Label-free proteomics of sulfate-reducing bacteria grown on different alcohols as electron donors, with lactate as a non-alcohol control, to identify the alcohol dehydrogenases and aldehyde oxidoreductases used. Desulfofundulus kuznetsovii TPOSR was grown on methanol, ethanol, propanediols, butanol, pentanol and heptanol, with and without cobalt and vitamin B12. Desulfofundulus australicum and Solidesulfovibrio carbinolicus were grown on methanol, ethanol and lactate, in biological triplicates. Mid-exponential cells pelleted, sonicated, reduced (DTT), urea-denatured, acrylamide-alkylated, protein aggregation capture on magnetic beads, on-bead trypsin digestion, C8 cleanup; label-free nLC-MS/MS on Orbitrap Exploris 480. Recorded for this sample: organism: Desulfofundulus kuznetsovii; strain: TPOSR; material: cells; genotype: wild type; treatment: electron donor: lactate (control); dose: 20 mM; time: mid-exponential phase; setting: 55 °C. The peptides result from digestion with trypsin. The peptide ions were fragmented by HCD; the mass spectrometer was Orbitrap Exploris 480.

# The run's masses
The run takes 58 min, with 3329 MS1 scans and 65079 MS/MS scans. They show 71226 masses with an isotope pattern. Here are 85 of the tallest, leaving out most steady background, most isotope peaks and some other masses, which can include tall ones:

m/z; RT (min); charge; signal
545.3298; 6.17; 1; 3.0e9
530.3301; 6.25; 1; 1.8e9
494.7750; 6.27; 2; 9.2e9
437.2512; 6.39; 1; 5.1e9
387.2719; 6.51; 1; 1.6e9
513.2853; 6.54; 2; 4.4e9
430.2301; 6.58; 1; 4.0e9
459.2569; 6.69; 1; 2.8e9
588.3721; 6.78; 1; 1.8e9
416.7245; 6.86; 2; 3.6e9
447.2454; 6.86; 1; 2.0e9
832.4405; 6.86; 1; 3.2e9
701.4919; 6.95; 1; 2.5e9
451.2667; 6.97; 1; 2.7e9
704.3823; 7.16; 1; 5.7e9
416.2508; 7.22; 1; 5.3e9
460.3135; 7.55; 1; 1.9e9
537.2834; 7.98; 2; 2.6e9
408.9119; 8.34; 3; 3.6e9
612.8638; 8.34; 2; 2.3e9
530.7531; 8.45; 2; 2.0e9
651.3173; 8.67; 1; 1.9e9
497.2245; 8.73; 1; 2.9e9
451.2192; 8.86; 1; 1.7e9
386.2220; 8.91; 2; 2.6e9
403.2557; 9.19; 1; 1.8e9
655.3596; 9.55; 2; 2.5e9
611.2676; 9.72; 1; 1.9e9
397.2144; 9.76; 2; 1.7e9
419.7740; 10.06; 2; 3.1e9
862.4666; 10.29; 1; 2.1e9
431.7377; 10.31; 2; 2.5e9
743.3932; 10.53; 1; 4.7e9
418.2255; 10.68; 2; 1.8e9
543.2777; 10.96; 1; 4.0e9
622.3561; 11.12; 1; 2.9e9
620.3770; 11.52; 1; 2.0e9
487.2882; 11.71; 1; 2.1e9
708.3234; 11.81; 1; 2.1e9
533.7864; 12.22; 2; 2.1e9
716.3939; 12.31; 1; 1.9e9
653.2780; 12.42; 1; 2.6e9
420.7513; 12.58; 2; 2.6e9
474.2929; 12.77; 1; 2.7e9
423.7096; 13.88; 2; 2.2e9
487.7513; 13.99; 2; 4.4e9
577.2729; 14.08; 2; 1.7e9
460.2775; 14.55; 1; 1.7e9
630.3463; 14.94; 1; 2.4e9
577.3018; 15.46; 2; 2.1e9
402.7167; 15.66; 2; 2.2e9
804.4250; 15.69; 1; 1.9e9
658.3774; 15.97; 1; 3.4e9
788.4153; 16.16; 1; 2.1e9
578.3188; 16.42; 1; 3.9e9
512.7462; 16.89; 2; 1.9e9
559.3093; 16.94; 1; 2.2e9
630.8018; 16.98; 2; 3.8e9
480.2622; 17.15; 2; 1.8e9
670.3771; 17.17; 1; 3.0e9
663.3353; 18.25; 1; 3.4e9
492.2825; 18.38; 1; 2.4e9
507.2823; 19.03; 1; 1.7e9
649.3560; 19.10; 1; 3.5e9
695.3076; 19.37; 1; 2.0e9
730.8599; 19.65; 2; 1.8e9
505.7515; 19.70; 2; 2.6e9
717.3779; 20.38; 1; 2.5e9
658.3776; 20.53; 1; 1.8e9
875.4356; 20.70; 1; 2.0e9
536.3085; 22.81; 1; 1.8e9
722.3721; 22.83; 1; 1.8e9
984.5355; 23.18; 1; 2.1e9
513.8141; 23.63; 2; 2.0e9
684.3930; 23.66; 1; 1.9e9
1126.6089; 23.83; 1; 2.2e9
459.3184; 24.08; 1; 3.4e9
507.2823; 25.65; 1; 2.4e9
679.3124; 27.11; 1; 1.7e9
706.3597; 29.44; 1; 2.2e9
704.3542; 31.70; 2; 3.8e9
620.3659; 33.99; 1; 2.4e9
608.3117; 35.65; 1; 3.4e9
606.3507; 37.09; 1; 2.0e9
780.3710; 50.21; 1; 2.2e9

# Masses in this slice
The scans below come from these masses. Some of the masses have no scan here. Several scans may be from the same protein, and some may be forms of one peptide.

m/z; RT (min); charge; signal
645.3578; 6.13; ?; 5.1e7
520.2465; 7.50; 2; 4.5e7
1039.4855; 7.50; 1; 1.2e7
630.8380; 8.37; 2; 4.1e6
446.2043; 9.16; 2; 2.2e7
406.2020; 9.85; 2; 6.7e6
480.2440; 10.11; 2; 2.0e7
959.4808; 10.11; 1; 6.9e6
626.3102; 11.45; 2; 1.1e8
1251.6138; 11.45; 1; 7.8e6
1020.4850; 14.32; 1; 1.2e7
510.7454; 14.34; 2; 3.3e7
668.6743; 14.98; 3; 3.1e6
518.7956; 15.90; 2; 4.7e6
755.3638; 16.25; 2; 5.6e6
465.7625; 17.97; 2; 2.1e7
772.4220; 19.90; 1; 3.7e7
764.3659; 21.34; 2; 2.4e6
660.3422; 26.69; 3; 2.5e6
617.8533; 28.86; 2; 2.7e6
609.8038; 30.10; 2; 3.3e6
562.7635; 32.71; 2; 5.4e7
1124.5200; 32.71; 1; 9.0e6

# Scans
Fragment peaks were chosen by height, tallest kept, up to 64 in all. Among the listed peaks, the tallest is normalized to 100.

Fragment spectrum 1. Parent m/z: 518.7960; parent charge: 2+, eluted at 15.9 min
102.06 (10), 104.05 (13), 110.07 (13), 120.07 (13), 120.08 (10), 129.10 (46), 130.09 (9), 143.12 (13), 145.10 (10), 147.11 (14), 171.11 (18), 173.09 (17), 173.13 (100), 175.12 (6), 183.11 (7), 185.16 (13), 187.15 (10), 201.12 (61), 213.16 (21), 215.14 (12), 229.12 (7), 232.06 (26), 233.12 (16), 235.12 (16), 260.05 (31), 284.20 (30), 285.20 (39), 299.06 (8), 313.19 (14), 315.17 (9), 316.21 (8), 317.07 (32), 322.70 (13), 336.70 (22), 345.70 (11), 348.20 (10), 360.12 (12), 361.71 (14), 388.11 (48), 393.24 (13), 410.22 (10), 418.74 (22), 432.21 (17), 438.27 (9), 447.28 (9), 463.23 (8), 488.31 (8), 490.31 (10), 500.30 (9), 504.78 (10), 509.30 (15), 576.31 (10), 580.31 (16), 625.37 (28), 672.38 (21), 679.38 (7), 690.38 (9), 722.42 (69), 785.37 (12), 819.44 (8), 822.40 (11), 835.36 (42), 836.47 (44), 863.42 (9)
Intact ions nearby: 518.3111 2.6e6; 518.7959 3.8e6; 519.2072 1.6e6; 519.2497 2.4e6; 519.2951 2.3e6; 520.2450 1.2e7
Suggested sequence: SINPHDLLK
Certainty: confident, 99%
Peak labels:
| m/z | ion |
|---|---|
| 147.11 | y1 |
| 488.31 | y4 |
| 625.37 | y5 |
| 313.19 | y5^2+ |
| 722.42 | y6 |
| 361.71 | y6^2+ |
| 836.47 | y7 |
| 418.74 | y7^2+ |
| 201.12 | b2 |
| 315.17 | b3 |
| 129.10 | y1-H2O |
| 130.09 | y1-NH3 |
| 819.44 | y7-NH3 |
| 410.22 | y7-NH3^2+ |
| 183.11 | b2-H2O |
| 173.13 | a2 |
| 463.23 | internal PHDL |
| 110.07 | imm H |

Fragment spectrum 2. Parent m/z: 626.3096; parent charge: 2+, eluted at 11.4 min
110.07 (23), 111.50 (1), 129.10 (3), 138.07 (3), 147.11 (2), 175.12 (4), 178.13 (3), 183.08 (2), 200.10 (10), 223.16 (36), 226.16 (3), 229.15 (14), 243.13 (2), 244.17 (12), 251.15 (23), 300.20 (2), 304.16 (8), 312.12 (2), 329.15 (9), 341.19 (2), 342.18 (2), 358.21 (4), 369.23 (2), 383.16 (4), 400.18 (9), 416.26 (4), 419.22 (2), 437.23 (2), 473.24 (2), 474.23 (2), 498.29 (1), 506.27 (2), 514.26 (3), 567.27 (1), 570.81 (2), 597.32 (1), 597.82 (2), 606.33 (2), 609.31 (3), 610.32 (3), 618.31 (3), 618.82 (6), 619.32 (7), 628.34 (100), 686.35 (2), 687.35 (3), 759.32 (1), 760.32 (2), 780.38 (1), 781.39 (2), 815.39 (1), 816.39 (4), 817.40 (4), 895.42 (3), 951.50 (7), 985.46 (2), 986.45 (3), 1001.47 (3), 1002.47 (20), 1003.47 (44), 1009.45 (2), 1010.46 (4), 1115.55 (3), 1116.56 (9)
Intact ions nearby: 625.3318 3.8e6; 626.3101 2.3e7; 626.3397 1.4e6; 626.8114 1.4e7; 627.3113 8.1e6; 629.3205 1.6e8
Suggested sequence: HIWENVDNPK
Certainty: confident, 99%
Peak labels:
| m/z | ion |
|---|---|
| 147.11 | y1 |
| 244.17 | y2 |
| 358.21 | y3 |
| 473.24 | y4 |
| 686.35 | y6 |
| 815.39 | y7 |
| 1001.47 | y8 |
| 251.15 | b2 |
| 437.23 | b3 |
| 129.10 | y1-H2O |
| 226.16 | y2-H2O |
| 419.22 | b3-H2O |
| 223.16 | a2 |
| 329.15 | internal NVD |
| 110.07 | imm H |

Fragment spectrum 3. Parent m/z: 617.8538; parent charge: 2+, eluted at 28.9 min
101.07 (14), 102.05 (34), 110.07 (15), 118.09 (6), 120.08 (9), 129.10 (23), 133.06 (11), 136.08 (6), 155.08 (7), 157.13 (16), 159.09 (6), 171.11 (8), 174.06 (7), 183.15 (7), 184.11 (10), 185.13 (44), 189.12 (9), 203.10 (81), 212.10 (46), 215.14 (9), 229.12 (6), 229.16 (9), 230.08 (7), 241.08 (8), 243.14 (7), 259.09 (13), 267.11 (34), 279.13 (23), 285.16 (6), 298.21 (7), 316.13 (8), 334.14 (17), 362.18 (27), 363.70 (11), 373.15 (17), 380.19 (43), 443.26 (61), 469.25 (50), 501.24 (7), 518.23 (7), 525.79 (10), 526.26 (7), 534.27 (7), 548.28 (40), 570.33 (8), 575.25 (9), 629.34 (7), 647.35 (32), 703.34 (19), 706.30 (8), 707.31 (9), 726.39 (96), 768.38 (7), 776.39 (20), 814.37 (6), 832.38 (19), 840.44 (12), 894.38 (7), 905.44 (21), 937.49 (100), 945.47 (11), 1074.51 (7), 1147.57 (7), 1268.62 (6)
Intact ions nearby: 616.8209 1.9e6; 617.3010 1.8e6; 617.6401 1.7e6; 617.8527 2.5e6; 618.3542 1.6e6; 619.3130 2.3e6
Suggested sequence: ALIPNPWPGAAK
Certainty: fairly confident, 90%
Peak labels:
| m/z | ion |
|---|---|
| 443.26 | y5 |
| 629.34 | y6 |
| 726.39 | y7 |
| 363.70 | y7^2+ |
| 840.44 | y8 |
| 937.49 | y9 |
| 469.25 | y9^2+ |
| 525.79 | y10^2+ |
| 185.13 | b2 |
| 298.21 | b3 |
| 129.10 | y1-H2O |
| 157.13 | a2 |
| 159.09 | imm W |

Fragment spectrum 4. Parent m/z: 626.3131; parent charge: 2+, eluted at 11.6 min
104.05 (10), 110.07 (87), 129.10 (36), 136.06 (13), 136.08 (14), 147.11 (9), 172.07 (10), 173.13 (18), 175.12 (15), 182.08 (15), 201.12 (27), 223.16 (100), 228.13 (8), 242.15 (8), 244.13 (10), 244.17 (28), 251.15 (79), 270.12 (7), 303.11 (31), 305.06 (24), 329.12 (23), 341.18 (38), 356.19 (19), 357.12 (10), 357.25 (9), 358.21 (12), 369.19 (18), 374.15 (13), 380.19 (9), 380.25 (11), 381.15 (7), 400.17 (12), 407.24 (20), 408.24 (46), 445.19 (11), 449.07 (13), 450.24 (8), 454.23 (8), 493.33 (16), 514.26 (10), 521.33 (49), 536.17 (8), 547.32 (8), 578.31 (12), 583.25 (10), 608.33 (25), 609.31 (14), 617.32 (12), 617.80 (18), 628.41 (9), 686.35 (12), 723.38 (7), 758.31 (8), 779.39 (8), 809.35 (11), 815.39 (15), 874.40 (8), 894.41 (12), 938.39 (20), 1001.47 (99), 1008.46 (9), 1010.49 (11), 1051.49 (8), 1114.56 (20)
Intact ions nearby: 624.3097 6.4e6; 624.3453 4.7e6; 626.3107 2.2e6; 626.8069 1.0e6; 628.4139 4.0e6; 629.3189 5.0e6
The same precursor as scan 2 and at about the same time. The peaks in common include that scan's b2, y1, y2, y3, y6, y7 and y8.
Suggested sequence: HIWENVDNPK
Certainty: confident, 99%
Peak labels:
| m/z | ion |
|---|---|
| 147.11 | y1 |
| 244.17 | y2 |
| 358.21 | y3 |
| 686.35 | y6 |
| 815.39 | y7 |
| 1001.47 | y8 |
| 1114.56 | y9 |
| 251.15 | b2 |
| 779.39 | b6 |
| 894.41 | b7 |
| 1008.46 | b8 |
| 129.10 | y1-H2O |
| 341.18 | y3-NH3 |
| 223.16 | a2 |
| 617.80 | prec-NH3^2+ |
| 110.07 | imm H |

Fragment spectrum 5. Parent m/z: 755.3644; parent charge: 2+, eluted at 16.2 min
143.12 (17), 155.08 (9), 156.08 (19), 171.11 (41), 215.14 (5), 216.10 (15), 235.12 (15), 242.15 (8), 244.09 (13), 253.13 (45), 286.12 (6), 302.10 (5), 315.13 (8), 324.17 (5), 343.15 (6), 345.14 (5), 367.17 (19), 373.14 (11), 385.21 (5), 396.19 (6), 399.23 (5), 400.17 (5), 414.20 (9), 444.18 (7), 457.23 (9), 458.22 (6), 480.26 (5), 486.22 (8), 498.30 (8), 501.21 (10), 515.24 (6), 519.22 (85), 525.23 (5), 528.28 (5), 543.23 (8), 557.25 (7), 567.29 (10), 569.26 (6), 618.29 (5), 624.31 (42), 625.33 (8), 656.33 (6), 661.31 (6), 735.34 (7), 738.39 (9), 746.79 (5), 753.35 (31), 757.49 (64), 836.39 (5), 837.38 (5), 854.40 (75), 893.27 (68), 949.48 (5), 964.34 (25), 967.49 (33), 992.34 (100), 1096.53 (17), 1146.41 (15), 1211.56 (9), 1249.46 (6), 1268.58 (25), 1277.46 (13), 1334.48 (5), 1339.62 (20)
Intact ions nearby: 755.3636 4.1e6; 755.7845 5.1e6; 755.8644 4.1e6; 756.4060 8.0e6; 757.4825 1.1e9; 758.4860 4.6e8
Suggested sequence: VAAGDELTEGSINPH
Certainty: confident, 99%
Peak labels:
| m/z | ion |
|---|---|
| 156.08 | y1 |
| 253.13 | y2 |
| 367.17 | y3 |
| 480.26 | y4 |
| 567.29 | y5 |
| 624.31 | y6 |
| 753.35 | y7 |
| 854.40 | y8 |
| 967.49 | y9 |
| 1096.53 | y10 |
| 1211.56 | y11 |
| 1268.58 | y12 |
| 1339.62 | y13 |
| 171.11 | b2 |
| 242.15 | b3 |
| 414.20 | b5 |
| 656.33 | b7 |
| 235.12 | y2-H2O |
| 735.34 | y7-H2O |
| 836.39 | y8-H2O |
| 837.38 | y8-NH3 |
| 949.48 | y9-H2O |
| 661.31 | y13-H2O^2+ |
| 396.19 | b5-H2O |
| 525.23 | b6-H2O |
| 143.12 | a2 |
| 215.14 | internal LT |
| 244.09 | internal AGD |
| 302.10 | internal GDE |
| 315.13 | internal AAGD |
| 373.14 | internal AGDE |

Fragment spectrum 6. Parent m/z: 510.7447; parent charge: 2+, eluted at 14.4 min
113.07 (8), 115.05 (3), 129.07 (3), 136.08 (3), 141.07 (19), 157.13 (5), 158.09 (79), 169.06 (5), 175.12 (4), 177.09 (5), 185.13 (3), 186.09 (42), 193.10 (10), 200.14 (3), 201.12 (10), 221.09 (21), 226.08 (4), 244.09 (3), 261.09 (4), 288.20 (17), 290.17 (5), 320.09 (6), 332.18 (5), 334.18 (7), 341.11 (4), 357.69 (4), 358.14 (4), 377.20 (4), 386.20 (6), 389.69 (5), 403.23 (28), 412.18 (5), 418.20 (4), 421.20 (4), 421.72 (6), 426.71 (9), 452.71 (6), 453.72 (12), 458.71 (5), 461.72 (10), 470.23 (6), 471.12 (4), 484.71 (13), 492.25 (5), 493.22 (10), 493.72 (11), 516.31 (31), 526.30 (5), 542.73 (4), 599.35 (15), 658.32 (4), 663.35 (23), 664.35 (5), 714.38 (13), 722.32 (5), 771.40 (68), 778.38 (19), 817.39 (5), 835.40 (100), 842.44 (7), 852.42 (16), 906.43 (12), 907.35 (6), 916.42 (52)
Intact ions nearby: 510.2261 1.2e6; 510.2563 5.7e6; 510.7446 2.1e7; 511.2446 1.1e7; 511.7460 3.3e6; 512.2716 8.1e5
Suggested sequence: NAGDM(+15.99)IDRL
Certainty: confident, 99%
Peak labels:
| m/z | ion |
|---|---|
| 288.20 | y2 |
| 403.23 | y3 |
| 516.31 | y4 |
| 663.35 | y5 |
| 332.18 | y5^2+ |
| 778.38 | y6 |
| 389.69 | y6^2+ |
| 835.40 | y7 |
| 418.20 | y7^2+ |
| 906.43 | y8 |
| 453.72 | y8^2+ |
| 186.09 | b2 |
| 358.14 | b4 |
| 386.20 | y3-NH3 |
| 599.35 | y5-CH4SO |
| 714.38 | y6-CH4SO |
| 357.69 | y6-CH4SO^2+ |
| 771.40 | y7-CH4SO |
| 817.39 | y7-H2O |
| 842.44 | y8-CH4SO |
| 421.72 | y8-CH4SO^2+ |
| 169.06 | b2-NH3 |
| 226.08 | b3-NH3 |
| 341.11 | b4-NH3 |
| 158.09 | a2 |
| 129.07 | internal AG |
| 244.09 | internal AGD |
| 320.09 | internal GDM(+15.99) |

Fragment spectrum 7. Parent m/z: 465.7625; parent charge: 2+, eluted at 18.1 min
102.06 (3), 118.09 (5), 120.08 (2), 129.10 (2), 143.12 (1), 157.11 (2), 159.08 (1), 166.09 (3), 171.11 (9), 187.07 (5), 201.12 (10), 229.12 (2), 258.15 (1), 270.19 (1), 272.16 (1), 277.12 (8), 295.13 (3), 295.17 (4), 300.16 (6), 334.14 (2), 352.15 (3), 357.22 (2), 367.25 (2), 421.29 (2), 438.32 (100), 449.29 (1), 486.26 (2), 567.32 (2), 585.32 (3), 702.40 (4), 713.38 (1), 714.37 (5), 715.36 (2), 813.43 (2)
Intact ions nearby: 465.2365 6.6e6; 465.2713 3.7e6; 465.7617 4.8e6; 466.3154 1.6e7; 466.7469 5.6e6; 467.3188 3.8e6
Suggested sequence: DIEKVEVV
Certainty: leaning, 80%
Peak labels:
| m/z | ion |
|---|---|
| 118.09 | y1 |
| 702.40 | y6 |
| 229.12 | b2 |
| 486.26 | b4 |
| 585.32 | b5 |
| 714.37 | b6 |
| 813.43 | b7 |
| 567.32 | b5-H2O |
| 201.12 | a2 |
| 102.06 | imm E |

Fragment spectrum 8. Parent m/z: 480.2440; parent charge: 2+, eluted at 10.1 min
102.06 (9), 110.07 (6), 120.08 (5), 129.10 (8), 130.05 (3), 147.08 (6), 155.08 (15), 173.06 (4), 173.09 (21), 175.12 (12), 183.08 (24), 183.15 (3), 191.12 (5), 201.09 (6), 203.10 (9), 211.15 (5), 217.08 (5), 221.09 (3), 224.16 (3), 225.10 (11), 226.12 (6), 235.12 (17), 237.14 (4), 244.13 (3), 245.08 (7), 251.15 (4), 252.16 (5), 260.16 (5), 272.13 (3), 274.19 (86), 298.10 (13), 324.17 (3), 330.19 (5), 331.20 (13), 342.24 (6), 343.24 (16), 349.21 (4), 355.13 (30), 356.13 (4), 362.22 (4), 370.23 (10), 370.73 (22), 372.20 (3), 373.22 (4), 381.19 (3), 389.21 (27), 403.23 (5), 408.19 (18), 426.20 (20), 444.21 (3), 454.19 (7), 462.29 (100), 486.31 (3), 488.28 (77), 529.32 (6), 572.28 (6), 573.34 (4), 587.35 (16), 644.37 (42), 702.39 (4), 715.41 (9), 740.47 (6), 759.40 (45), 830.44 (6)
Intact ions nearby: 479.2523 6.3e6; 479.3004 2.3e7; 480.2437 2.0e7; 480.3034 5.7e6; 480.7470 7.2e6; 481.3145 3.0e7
Suggested sequence: EADGVVDVR
Certainty: confident, 99%
Peak labels:
| m/z | ion |
|---|---|
| 175.12 | y1 |
| 274.19 | y2 |
| 389.21 | y3 |
| 488.28 | y4 |
| 587.35 | y5 |
| 644.37 | y6 |
| 759.40 | y7 |
| 830.44 | y8 |
| 201.09 | b2 |
| 183.08 | b2-H2O |
| 298.10 | b3-H2O |
| 355.13 | b4-H2O |
| 454.19 | b5-H2O |
| 102.06 | a1 |
| 173.09 | a2 |
| 173.06 | internal DG |
| 272.13 | internal DGV |

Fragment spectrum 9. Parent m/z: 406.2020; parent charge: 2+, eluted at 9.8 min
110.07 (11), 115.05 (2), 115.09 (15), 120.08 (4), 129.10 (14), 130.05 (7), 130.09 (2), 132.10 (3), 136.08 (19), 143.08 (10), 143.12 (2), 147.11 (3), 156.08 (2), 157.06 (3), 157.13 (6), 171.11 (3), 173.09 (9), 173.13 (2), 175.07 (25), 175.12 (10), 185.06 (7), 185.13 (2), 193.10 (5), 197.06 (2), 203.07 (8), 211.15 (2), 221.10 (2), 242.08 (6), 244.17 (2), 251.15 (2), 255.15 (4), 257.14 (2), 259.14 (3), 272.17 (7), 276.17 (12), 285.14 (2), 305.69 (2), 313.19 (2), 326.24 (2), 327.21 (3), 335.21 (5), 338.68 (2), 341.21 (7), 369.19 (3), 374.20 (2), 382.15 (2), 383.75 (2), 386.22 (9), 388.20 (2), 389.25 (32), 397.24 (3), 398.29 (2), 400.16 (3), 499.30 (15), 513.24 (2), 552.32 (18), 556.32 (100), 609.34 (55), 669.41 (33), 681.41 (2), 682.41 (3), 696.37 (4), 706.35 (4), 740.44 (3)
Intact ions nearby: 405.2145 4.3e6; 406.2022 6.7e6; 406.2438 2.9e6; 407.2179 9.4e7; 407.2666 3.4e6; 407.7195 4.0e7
Suggested sequence: DSGYLTR
Certainty: confident, 99%
Peak labels:
| m/z | ion |
|---|---|
| 175.12 | y1 |
| 276.17 | y2 |
| 389.25 | y3 |
| 552.32 | y4 |
| 609.34 | y5 |
| 696.37 | y6 |
| 203.07 | b2 |
| 259.14 | y2-NH3 |
| 185.06 | b2-H2O |
| 242.08 | b3-H2O |
| 175.07 | a2 |
| 136.08 | imm Y |

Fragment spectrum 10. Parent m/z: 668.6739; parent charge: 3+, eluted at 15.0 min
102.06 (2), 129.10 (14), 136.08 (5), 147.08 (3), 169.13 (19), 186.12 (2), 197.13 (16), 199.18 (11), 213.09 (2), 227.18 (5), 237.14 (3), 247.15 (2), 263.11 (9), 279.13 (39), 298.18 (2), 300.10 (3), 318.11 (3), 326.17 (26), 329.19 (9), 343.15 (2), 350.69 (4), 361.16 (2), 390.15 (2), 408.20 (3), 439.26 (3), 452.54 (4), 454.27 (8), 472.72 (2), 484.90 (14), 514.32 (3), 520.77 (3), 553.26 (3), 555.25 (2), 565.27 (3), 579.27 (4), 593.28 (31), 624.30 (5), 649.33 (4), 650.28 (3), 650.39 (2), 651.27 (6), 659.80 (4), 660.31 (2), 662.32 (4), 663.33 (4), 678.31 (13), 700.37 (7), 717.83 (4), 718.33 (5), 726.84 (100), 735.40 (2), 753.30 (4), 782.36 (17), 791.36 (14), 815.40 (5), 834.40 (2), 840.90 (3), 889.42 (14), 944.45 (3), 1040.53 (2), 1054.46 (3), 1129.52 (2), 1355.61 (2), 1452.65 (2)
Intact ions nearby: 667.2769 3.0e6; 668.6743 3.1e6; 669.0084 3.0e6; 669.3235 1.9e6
Suggested sequence: LLPVEPPEGQEN(+0.98)GEGKPGR
Certainty: confident, 99%
Peak labels:
| m/z | ion |
|---|---|
| 329.19 | y3 |
| 514.32 | y5 |
| 700.37 | y7 |
| 350.69 | y7^2+ |
| 815.40 | y8 |
| 408.20 | y8^2+ |
| 944.45 | y9 |
| 472.72 | y9^2+ |
| 1129.52 | y11 |
| 565.27 | y11^2+ |
| 1355.61 | y13 |
| 678.31 | y13^2+ |
| 1452.65 | y14 |
| 726.84 | y14^2+ |
| 791.36 | y15^2+ |
| 840.90 | y16^2+ |
| 889.42 | y17^2+ |
| 593.28 | y17^3+ |
| 227.18 | b2 |
| 717.83 | y14-H2O^2+ |
| 718.33 | y14-NH3^2+ |
| 782.36 | y15-H2O^2+ |
| 199.18 | a2 |
| 169.13 | internal PV-CO |
| 186.12 | internal GK |
| 197.13 | internal PV |
| 326.17 | internal PVE |
| 439.26 | internal LPVE |
| 102.06 | imm E |

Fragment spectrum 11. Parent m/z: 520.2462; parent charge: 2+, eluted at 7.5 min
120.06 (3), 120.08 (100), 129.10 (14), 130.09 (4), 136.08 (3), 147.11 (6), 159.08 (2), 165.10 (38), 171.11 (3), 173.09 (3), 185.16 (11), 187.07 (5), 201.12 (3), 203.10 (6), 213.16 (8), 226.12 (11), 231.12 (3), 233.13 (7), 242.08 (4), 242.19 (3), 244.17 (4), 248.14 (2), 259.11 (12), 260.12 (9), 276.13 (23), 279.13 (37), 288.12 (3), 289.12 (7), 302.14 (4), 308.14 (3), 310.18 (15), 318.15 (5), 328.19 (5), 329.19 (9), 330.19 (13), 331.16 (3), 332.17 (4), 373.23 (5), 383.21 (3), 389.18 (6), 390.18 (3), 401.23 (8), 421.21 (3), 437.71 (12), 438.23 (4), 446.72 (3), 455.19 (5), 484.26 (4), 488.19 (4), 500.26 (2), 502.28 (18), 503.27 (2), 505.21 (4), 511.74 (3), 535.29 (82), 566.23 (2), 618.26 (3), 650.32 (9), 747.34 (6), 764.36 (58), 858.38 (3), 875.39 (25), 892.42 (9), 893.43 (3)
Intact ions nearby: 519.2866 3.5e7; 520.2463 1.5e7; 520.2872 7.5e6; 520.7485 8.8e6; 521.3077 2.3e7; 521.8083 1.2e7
Suggested sequence: FQNDPQYK
Certainty: confident, 99%
Peak labels:
| m/z | ion |
|---|---|
| 147.11 | y1 |
| 310.18 | y2 |
| 535.29 | y4 |
| 650.32 | y5 |
| 764.36 | y6 |
| 892.42 | y7 |
| 446.72 | y7^2+ |
| 276.13 | b2 |
| 390.18 | b3 |
| 129.10 | y1-H2O |
| 130.09 | y1-NH3 |
| 421.21 | y3-NH3 |
| 747.34 | y6-NH3 |
| 875.39 | y7-NH3 |
| 437.71 | y7-H2O^2+ |
| 259.11 | b2-NH3 |
| 248.14 | a2 |
| 511.74 | prec-NH3^2+ |
| 226.12 | internal PQ |
| 389.18 | internal PQY |
| 455.19 | internal QNDP |
| 120.08 | imm F |
| 136.08 | imm Y |

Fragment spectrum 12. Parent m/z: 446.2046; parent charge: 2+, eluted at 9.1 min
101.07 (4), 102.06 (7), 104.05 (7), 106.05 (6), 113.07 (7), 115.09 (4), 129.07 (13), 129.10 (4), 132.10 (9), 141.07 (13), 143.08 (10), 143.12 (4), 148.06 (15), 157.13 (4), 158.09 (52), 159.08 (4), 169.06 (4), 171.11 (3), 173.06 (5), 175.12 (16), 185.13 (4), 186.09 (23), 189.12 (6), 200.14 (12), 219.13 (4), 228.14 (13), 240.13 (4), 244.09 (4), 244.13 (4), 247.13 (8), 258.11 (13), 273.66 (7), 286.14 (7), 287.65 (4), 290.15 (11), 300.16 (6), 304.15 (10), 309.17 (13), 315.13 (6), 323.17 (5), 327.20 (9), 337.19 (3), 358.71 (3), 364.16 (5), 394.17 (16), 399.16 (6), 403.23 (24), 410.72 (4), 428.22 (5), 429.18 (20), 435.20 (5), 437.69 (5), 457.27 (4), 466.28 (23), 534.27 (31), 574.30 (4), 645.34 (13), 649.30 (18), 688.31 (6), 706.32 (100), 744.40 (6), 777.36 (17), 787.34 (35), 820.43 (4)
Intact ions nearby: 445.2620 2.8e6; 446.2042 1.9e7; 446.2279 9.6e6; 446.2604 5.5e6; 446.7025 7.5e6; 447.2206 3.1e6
Against scan 6, this peptide measures about 129.08 Da lighter. Recurring here: scan 6's b2. Shifted by that mass: scan 6's y5 to 534.27 (y4 here), y6 to 649.30 (y5 here), y7 to 706.32 (y6 here), y8 to 777.36 (y7 here).
Suggested sequence: NAGDMIDR
Certainty: confident, 99%
Peak labels:
| m/z | ion |
|---|---|
| 175.12 | y1 |
| 290.15 | y2 |
| 403.23 | y3 |
| 534.27 | y4 |
| 649.30 | y5 |
| 706.32 | y6 |
| 777.36 | y7 |
| 186.09 | b2 |
| 688.31 | y6-H2O |
| 169.06 | b2-NH3 |
| 158.09 | a2 |
| 437.69 | prec-NH3^2+ |
| 101.07 | internal AG-CO |
| 129.07 | internal AG |
| 173.06 | internal GD |
| 244.09 | internal AGD |
| 104.05 | imm M |

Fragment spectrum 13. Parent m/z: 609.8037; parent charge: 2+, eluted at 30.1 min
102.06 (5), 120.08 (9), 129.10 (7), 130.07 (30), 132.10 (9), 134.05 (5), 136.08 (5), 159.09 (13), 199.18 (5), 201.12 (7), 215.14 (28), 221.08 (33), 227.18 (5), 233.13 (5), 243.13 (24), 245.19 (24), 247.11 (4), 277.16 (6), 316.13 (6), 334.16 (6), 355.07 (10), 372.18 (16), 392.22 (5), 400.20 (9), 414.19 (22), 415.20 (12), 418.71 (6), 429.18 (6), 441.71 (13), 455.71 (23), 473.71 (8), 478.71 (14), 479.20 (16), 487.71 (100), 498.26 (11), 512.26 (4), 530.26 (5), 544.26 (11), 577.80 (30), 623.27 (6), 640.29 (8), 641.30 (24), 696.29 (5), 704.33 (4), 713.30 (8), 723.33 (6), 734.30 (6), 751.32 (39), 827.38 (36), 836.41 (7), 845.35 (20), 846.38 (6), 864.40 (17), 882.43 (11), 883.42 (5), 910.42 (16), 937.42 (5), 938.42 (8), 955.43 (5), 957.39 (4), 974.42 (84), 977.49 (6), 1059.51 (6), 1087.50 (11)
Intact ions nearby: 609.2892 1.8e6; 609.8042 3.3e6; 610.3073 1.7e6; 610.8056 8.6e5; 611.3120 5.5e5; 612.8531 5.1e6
Suggested sequence: SGNRPEWM(+15.99)IL
Certainty: confident, 99%
Peak labels:
| m/z | ion |
|---|---|
| 132.10 | y1 |
| 245.19 | y2 |
| 392.22 | y3 |
| 415.20 | b4 |
| 512.26 | b5 |
| 641.30 | b6 |
| 827.38 | b7 |
| 414.19 | b7^2+ |
| 974.42 | b8 |
| 487.71 | b8^2+ |
| 1087.50 | b9 |
| 544.26 | b9^2+ |
| 227.18 | y2-H2O |
| 910.42 | b8-CH4SO |
| 957.39 | b8-NH3 |
| 478.71 | b8-H2O^2+ |
| 479.20 | b8-NH3^2+ |
| 1059.51 | a9 |
| 577.80 | prec-CH4SO^2+ |
| 316.13 | internal EW |
| 102.06 | imm E |
| 159.09 | imm W |

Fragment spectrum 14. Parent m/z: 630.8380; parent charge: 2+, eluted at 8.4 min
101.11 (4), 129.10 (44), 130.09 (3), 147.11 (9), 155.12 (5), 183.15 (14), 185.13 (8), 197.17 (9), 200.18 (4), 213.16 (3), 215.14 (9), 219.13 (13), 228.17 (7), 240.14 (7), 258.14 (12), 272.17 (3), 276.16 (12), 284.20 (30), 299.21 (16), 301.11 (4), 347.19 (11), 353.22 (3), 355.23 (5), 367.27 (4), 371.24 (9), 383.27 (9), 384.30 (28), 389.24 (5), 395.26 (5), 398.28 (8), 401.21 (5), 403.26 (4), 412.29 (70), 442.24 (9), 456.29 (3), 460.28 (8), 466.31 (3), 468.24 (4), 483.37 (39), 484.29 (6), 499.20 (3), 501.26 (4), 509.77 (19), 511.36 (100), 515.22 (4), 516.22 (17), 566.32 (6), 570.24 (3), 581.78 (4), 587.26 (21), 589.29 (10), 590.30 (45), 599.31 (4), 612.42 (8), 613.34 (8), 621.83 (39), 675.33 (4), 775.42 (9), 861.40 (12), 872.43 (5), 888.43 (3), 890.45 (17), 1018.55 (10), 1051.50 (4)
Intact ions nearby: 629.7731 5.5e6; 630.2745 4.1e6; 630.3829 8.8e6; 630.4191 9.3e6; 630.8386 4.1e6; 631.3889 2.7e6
Suggested sequence: EIKDGTEVIEK
Certainty: confident, 99%
Peak labels:
| m/z | ion |
|---|---|
| 147.11 | y1 |
| 276.16 | y2 |
| 389.24 | y3 |
| 775.42 | y7 |
| 890.45 | y8 |
| 1018.55 | y9 |
| 509.77 | y9^2+ |
| 566.32 | y10^2+ |
| 872.43 | b8 |
| 129.10 | y1-H2O |
| 130.09 | y1-NH3 |
| 258.14 | y2-H2O |
| 501.26 | y9-NH3^2+ |
| 353.22 | b3-H2O |
| 468.24 | b4-H2O |
| 215.14 | a2 |
| 621.83 | prec-H2O^2+ |
| 101.11 | imm K |

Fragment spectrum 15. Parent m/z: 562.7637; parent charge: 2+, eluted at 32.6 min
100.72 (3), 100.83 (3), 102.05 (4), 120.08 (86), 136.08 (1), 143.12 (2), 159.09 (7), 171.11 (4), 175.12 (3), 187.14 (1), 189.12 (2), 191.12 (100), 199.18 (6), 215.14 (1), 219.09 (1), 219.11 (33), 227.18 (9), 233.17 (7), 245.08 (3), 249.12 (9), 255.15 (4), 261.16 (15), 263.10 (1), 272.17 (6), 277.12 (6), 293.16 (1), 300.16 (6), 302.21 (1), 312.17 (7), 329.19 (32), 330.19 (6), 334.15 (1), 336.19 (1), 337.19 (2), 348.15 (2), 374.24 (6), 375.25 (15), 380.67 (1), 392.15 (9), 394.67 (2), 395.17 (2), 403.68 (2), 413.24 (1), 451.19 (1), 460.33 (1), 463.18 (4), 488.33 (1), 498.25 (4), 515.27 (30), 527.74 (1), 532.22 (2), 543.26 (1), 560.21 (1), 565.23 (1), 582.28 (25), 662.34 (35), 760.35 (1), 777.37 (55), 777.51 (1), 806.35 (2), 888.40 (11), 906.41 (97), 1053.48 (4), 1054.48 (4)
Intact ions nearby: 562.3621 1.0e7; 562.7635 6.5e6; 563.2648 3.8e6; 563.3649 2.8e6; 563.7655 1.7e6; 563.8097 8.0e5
Suggested sequence: AFEDFWGPR
Certainty: confident, 99%
Peak labels:
| m/z | ion |
|---|---|
| 175.12 | y1 |
| 272.17 | y2 |
| 329.19 | y3 |
| 515.27 | y4 |
| 662.34 | y5 |
| 777.37 | y6 |
| 906.41 | y7 |
| 1053.48 | y8 |
| 219.11 | b2 |
| 348.15 | b3 |
| 463.18 | b4 |
| 255.15 | y2-NH3 |
| 312.17 | y3-NH3 |
| 498.25 | y4-NH3 |
| 380.67 | y6-NH3^2+ |
| 888.40 | y7-H2O |
| 191.12 | a2 |
| 245.08 | internal ED |
| 249.12 | internal FE-CO |
| 263.10 | internal DF |
| 277.12 | internal FE |
| 392.15 | internal FED |
| 102.05 | imm E |
| 120.08 | imm F |
| 159.09 | imm W |
| 1054.48 | y8 M+1 |

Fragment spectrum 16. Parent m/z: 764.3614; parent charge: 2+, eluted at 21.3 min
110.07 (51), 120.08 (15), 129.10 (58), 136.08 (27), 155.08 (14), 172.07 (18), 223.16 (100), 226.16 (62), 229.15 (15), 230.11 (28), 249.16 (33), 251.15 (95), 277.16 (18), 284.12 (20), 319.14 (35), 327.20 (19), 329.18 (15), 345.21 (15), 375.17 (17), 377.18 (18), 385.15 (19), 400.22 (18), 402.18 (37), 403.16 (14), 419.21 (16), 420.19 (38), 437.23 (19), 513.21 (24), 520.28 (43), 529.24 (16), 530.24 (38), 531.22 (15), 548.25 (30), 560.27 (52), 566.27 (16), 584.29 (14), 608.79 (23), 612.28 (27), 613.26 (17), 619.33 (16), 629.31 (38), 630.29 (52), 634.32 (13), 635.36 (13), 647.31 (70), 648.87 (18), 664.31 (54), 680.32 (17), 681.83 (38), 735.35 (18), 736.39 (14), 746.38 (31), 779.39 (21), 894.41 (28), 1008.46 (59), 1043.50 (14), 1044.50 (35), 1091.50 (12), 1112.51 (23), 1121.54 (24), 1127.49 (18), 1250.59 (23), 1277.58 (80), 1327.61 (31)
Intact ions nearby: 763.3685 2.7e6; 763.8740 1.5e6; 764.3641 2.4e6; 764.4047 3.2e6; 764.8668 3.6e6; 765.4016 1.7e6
Compared with scan 4, the neutral mass is about 276.10 Da heavier. The peaks in common include that scan's b2, b6, b7 and b8. Moved by the same mass: scan 4's y7 to 1091.50 (y9 here), y8 to 1277.58 (y10 here).
Suggested sequence: HIWENVDNPKEF
Certainty: fairly confident, 90%
Peak labels:
| m/z | ion |
|---|---|
| 520.28 | y4 |
| 634.32 | y5 |
| 1091.50 | y9 |
| 1277.58 | y10 |
| 251.15 | b2 |
| 437.23 | b3 |
| 566.27 | b4 |
| 680.32 | b5 |
| 779.39 | b6 |
| 894.41 | b7 |
| 1008.46 | b8 |
| 681.83 | b11^2+ |
| 630.29 | y10-H2O^2+ |
| 419.21 | b3-H2O |
| 608.79 | b10-NH3^2+ |
| 223.16 | a2 |
| 529.24 | internal WENV |
| 110.07 | imm H |
| 120.08 | imm F |

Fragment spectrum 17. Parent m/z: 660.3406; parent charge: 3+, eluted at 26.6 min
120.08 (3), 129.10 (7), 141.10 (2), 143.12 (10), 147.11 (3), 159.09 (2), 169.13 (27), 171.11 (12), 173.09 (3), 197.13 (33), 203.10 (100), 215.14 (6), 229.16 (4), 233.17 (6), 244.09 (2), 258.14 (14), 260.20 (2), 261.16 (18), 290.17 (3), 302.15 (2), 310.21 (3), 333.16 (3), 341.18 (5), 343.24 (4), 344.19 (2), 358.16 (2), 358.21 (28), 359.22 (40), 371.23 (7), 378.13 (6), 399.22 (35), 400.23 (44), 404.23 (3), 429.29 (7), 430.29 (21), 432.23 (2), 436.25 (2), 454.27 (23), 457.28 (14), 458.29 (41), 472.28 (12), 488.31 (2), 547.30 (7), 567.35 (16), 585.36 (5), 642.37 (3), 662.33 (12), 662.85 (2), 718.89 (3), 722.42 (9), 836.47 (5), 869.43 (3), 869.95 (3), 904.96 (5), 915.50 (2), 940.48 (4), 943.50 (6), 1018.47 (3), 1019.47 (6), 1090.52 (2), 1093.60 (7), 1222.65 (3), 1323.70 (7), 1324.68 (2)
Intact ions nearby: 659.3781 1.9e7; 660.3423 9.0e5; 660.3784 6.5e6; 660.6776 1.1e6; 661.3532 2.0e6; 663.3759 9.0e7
Relative to scan 5, the neutral mass is about 469.29 Da heavier. Shared peaks include that scan's b2. Shifted by that mass: that scan's y2 to 722.42 (y6 here), y3 to 836.47 (y7 here), y6 to 1093.60 (y10 here), y7 to 1222.65 (y11 here), y8 to 1323.70 (y12 here).
Suggested sequence: VAAGDELTEGSINPHDLLK
Certainty: fairly confident, 90%
Peak labels:
| m/z | ion |
|---|---|
| 147.11 | y1 |
| 260.20 | y2 |
| 488.31 | y4 |
| 722.42 | y6 |
| 836.47 | y7 |
| 1093.60 | y10 |
| 547.30 | y10^2+ |
| 1222.65 | y11 |
| 1323.70 | y12 |
| 718.89 | y13^2+ |
| 869.43 | y16^2+ |
| 904.96 | y17^2+ |
| 940.48 | y18^2+ |
| 171.11 | b2 |
| 129.10 | y1-H2O |
| 143.12 | a2 |

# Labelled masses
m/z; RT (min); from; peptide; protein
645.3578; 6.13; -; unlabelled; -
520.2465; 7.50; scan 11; FQNDPQYK; Extracellular solute-binding protein, family 5 Middle (A0A1M4SM75)
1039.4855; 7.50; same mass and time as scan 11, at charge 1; FQNDPQYK; Extracellular solute-binding protein, family 5 Middle (A0A1M4SM75)
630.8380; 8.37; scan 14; EIKDGTEVIEK; rpoC
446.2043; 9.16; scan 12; NAGDMIDR; atpG
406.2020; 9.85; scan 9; DSGYLTR; rpoC
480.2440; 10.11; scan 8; EADGVVDVR; rpoC
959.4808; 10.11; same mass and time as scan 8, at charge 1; EADGVVDVR; rpoC
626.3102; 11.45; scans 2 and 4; HIWENVDNPK; Extracellular solute-binding protein, family 5 Middle (A0A1M4SM75)
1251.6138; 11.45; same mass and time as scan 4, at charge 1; HIWENVDNPK; Extracellular solute-binding protein, family 5 Middle (A0A1M4SM75)
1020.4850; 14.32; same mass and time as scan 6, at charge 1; NAGDM(+15.99)IDRL; atpG
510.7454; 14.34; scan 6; NAGDM(+15.99)IDRL; atpG
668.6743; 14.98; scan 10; LLPVEPPEGQEN(+0.98)GEGKPGR; atpG
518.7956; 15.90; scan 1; SINPHDLLK; rpoC
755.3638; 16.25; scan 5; VAAGDELTEGSINPH; rpoC
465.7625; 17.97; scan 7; DIEKVEVV (uncertain); Extracellular solute-binding protein, family 5 Middle (A0A1M4SM75), if the peptide is right
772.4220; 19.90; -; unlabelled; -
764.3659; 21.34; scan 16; HIWENVDNPKEF; Extracellular solute-binding protein, family 5 Middle (A0A1M4SM75)
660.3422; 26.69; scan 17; VAAGDELTEGSINPHDLLK; rpoC
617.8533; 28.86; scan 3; ALIPNPWPGAAK; Small subunit ribosomal protein S1 (A0A1M4XRA0)
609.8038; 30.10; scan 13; SGNRPEWM(+15.99)IL; rpoC
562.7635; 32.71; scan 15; AFEDFWGPR; Extracellular solute-binding protein, family 5 Middle (A0A1M4SM75)
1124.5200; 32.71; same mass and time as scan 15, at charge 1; AFEDFWGPR; Extracellular solute-binding protein, family 5 Middle (A0A1M4SM75)

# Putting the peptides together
- Scans 1, 5, 8, 9, 13, 14 and 17: 7 peptides of DNA-directed RNA polymerase subunit beta' (rpoC, A0A1M6LZ86, Desulfofundulus thermosubterraneus). These scans cover residues 219-228, 752-758, 784-794, 929-937 and 973-991 of its 1169 residues.
- Scans 2, 4, 11, 15 and 16: 4 peptides of Extracellular solute-binding protein, family 5 Middle (SAMN02745218_00164, A0A1M4SM75, Desulfofundulus australicus). These scans cover residues 100-111, 139-147 and 183-190 of its 229 residues. Scan 7 may belong here too.
- Scans 6, 10 and 12: 3 peptides of ATP synthase gamma chain (atpG, A0A1M6HNZ6, Desulfofundulus thermosubterraneus). These scans cover residues 185-203 and 253-261 of its 288 residues.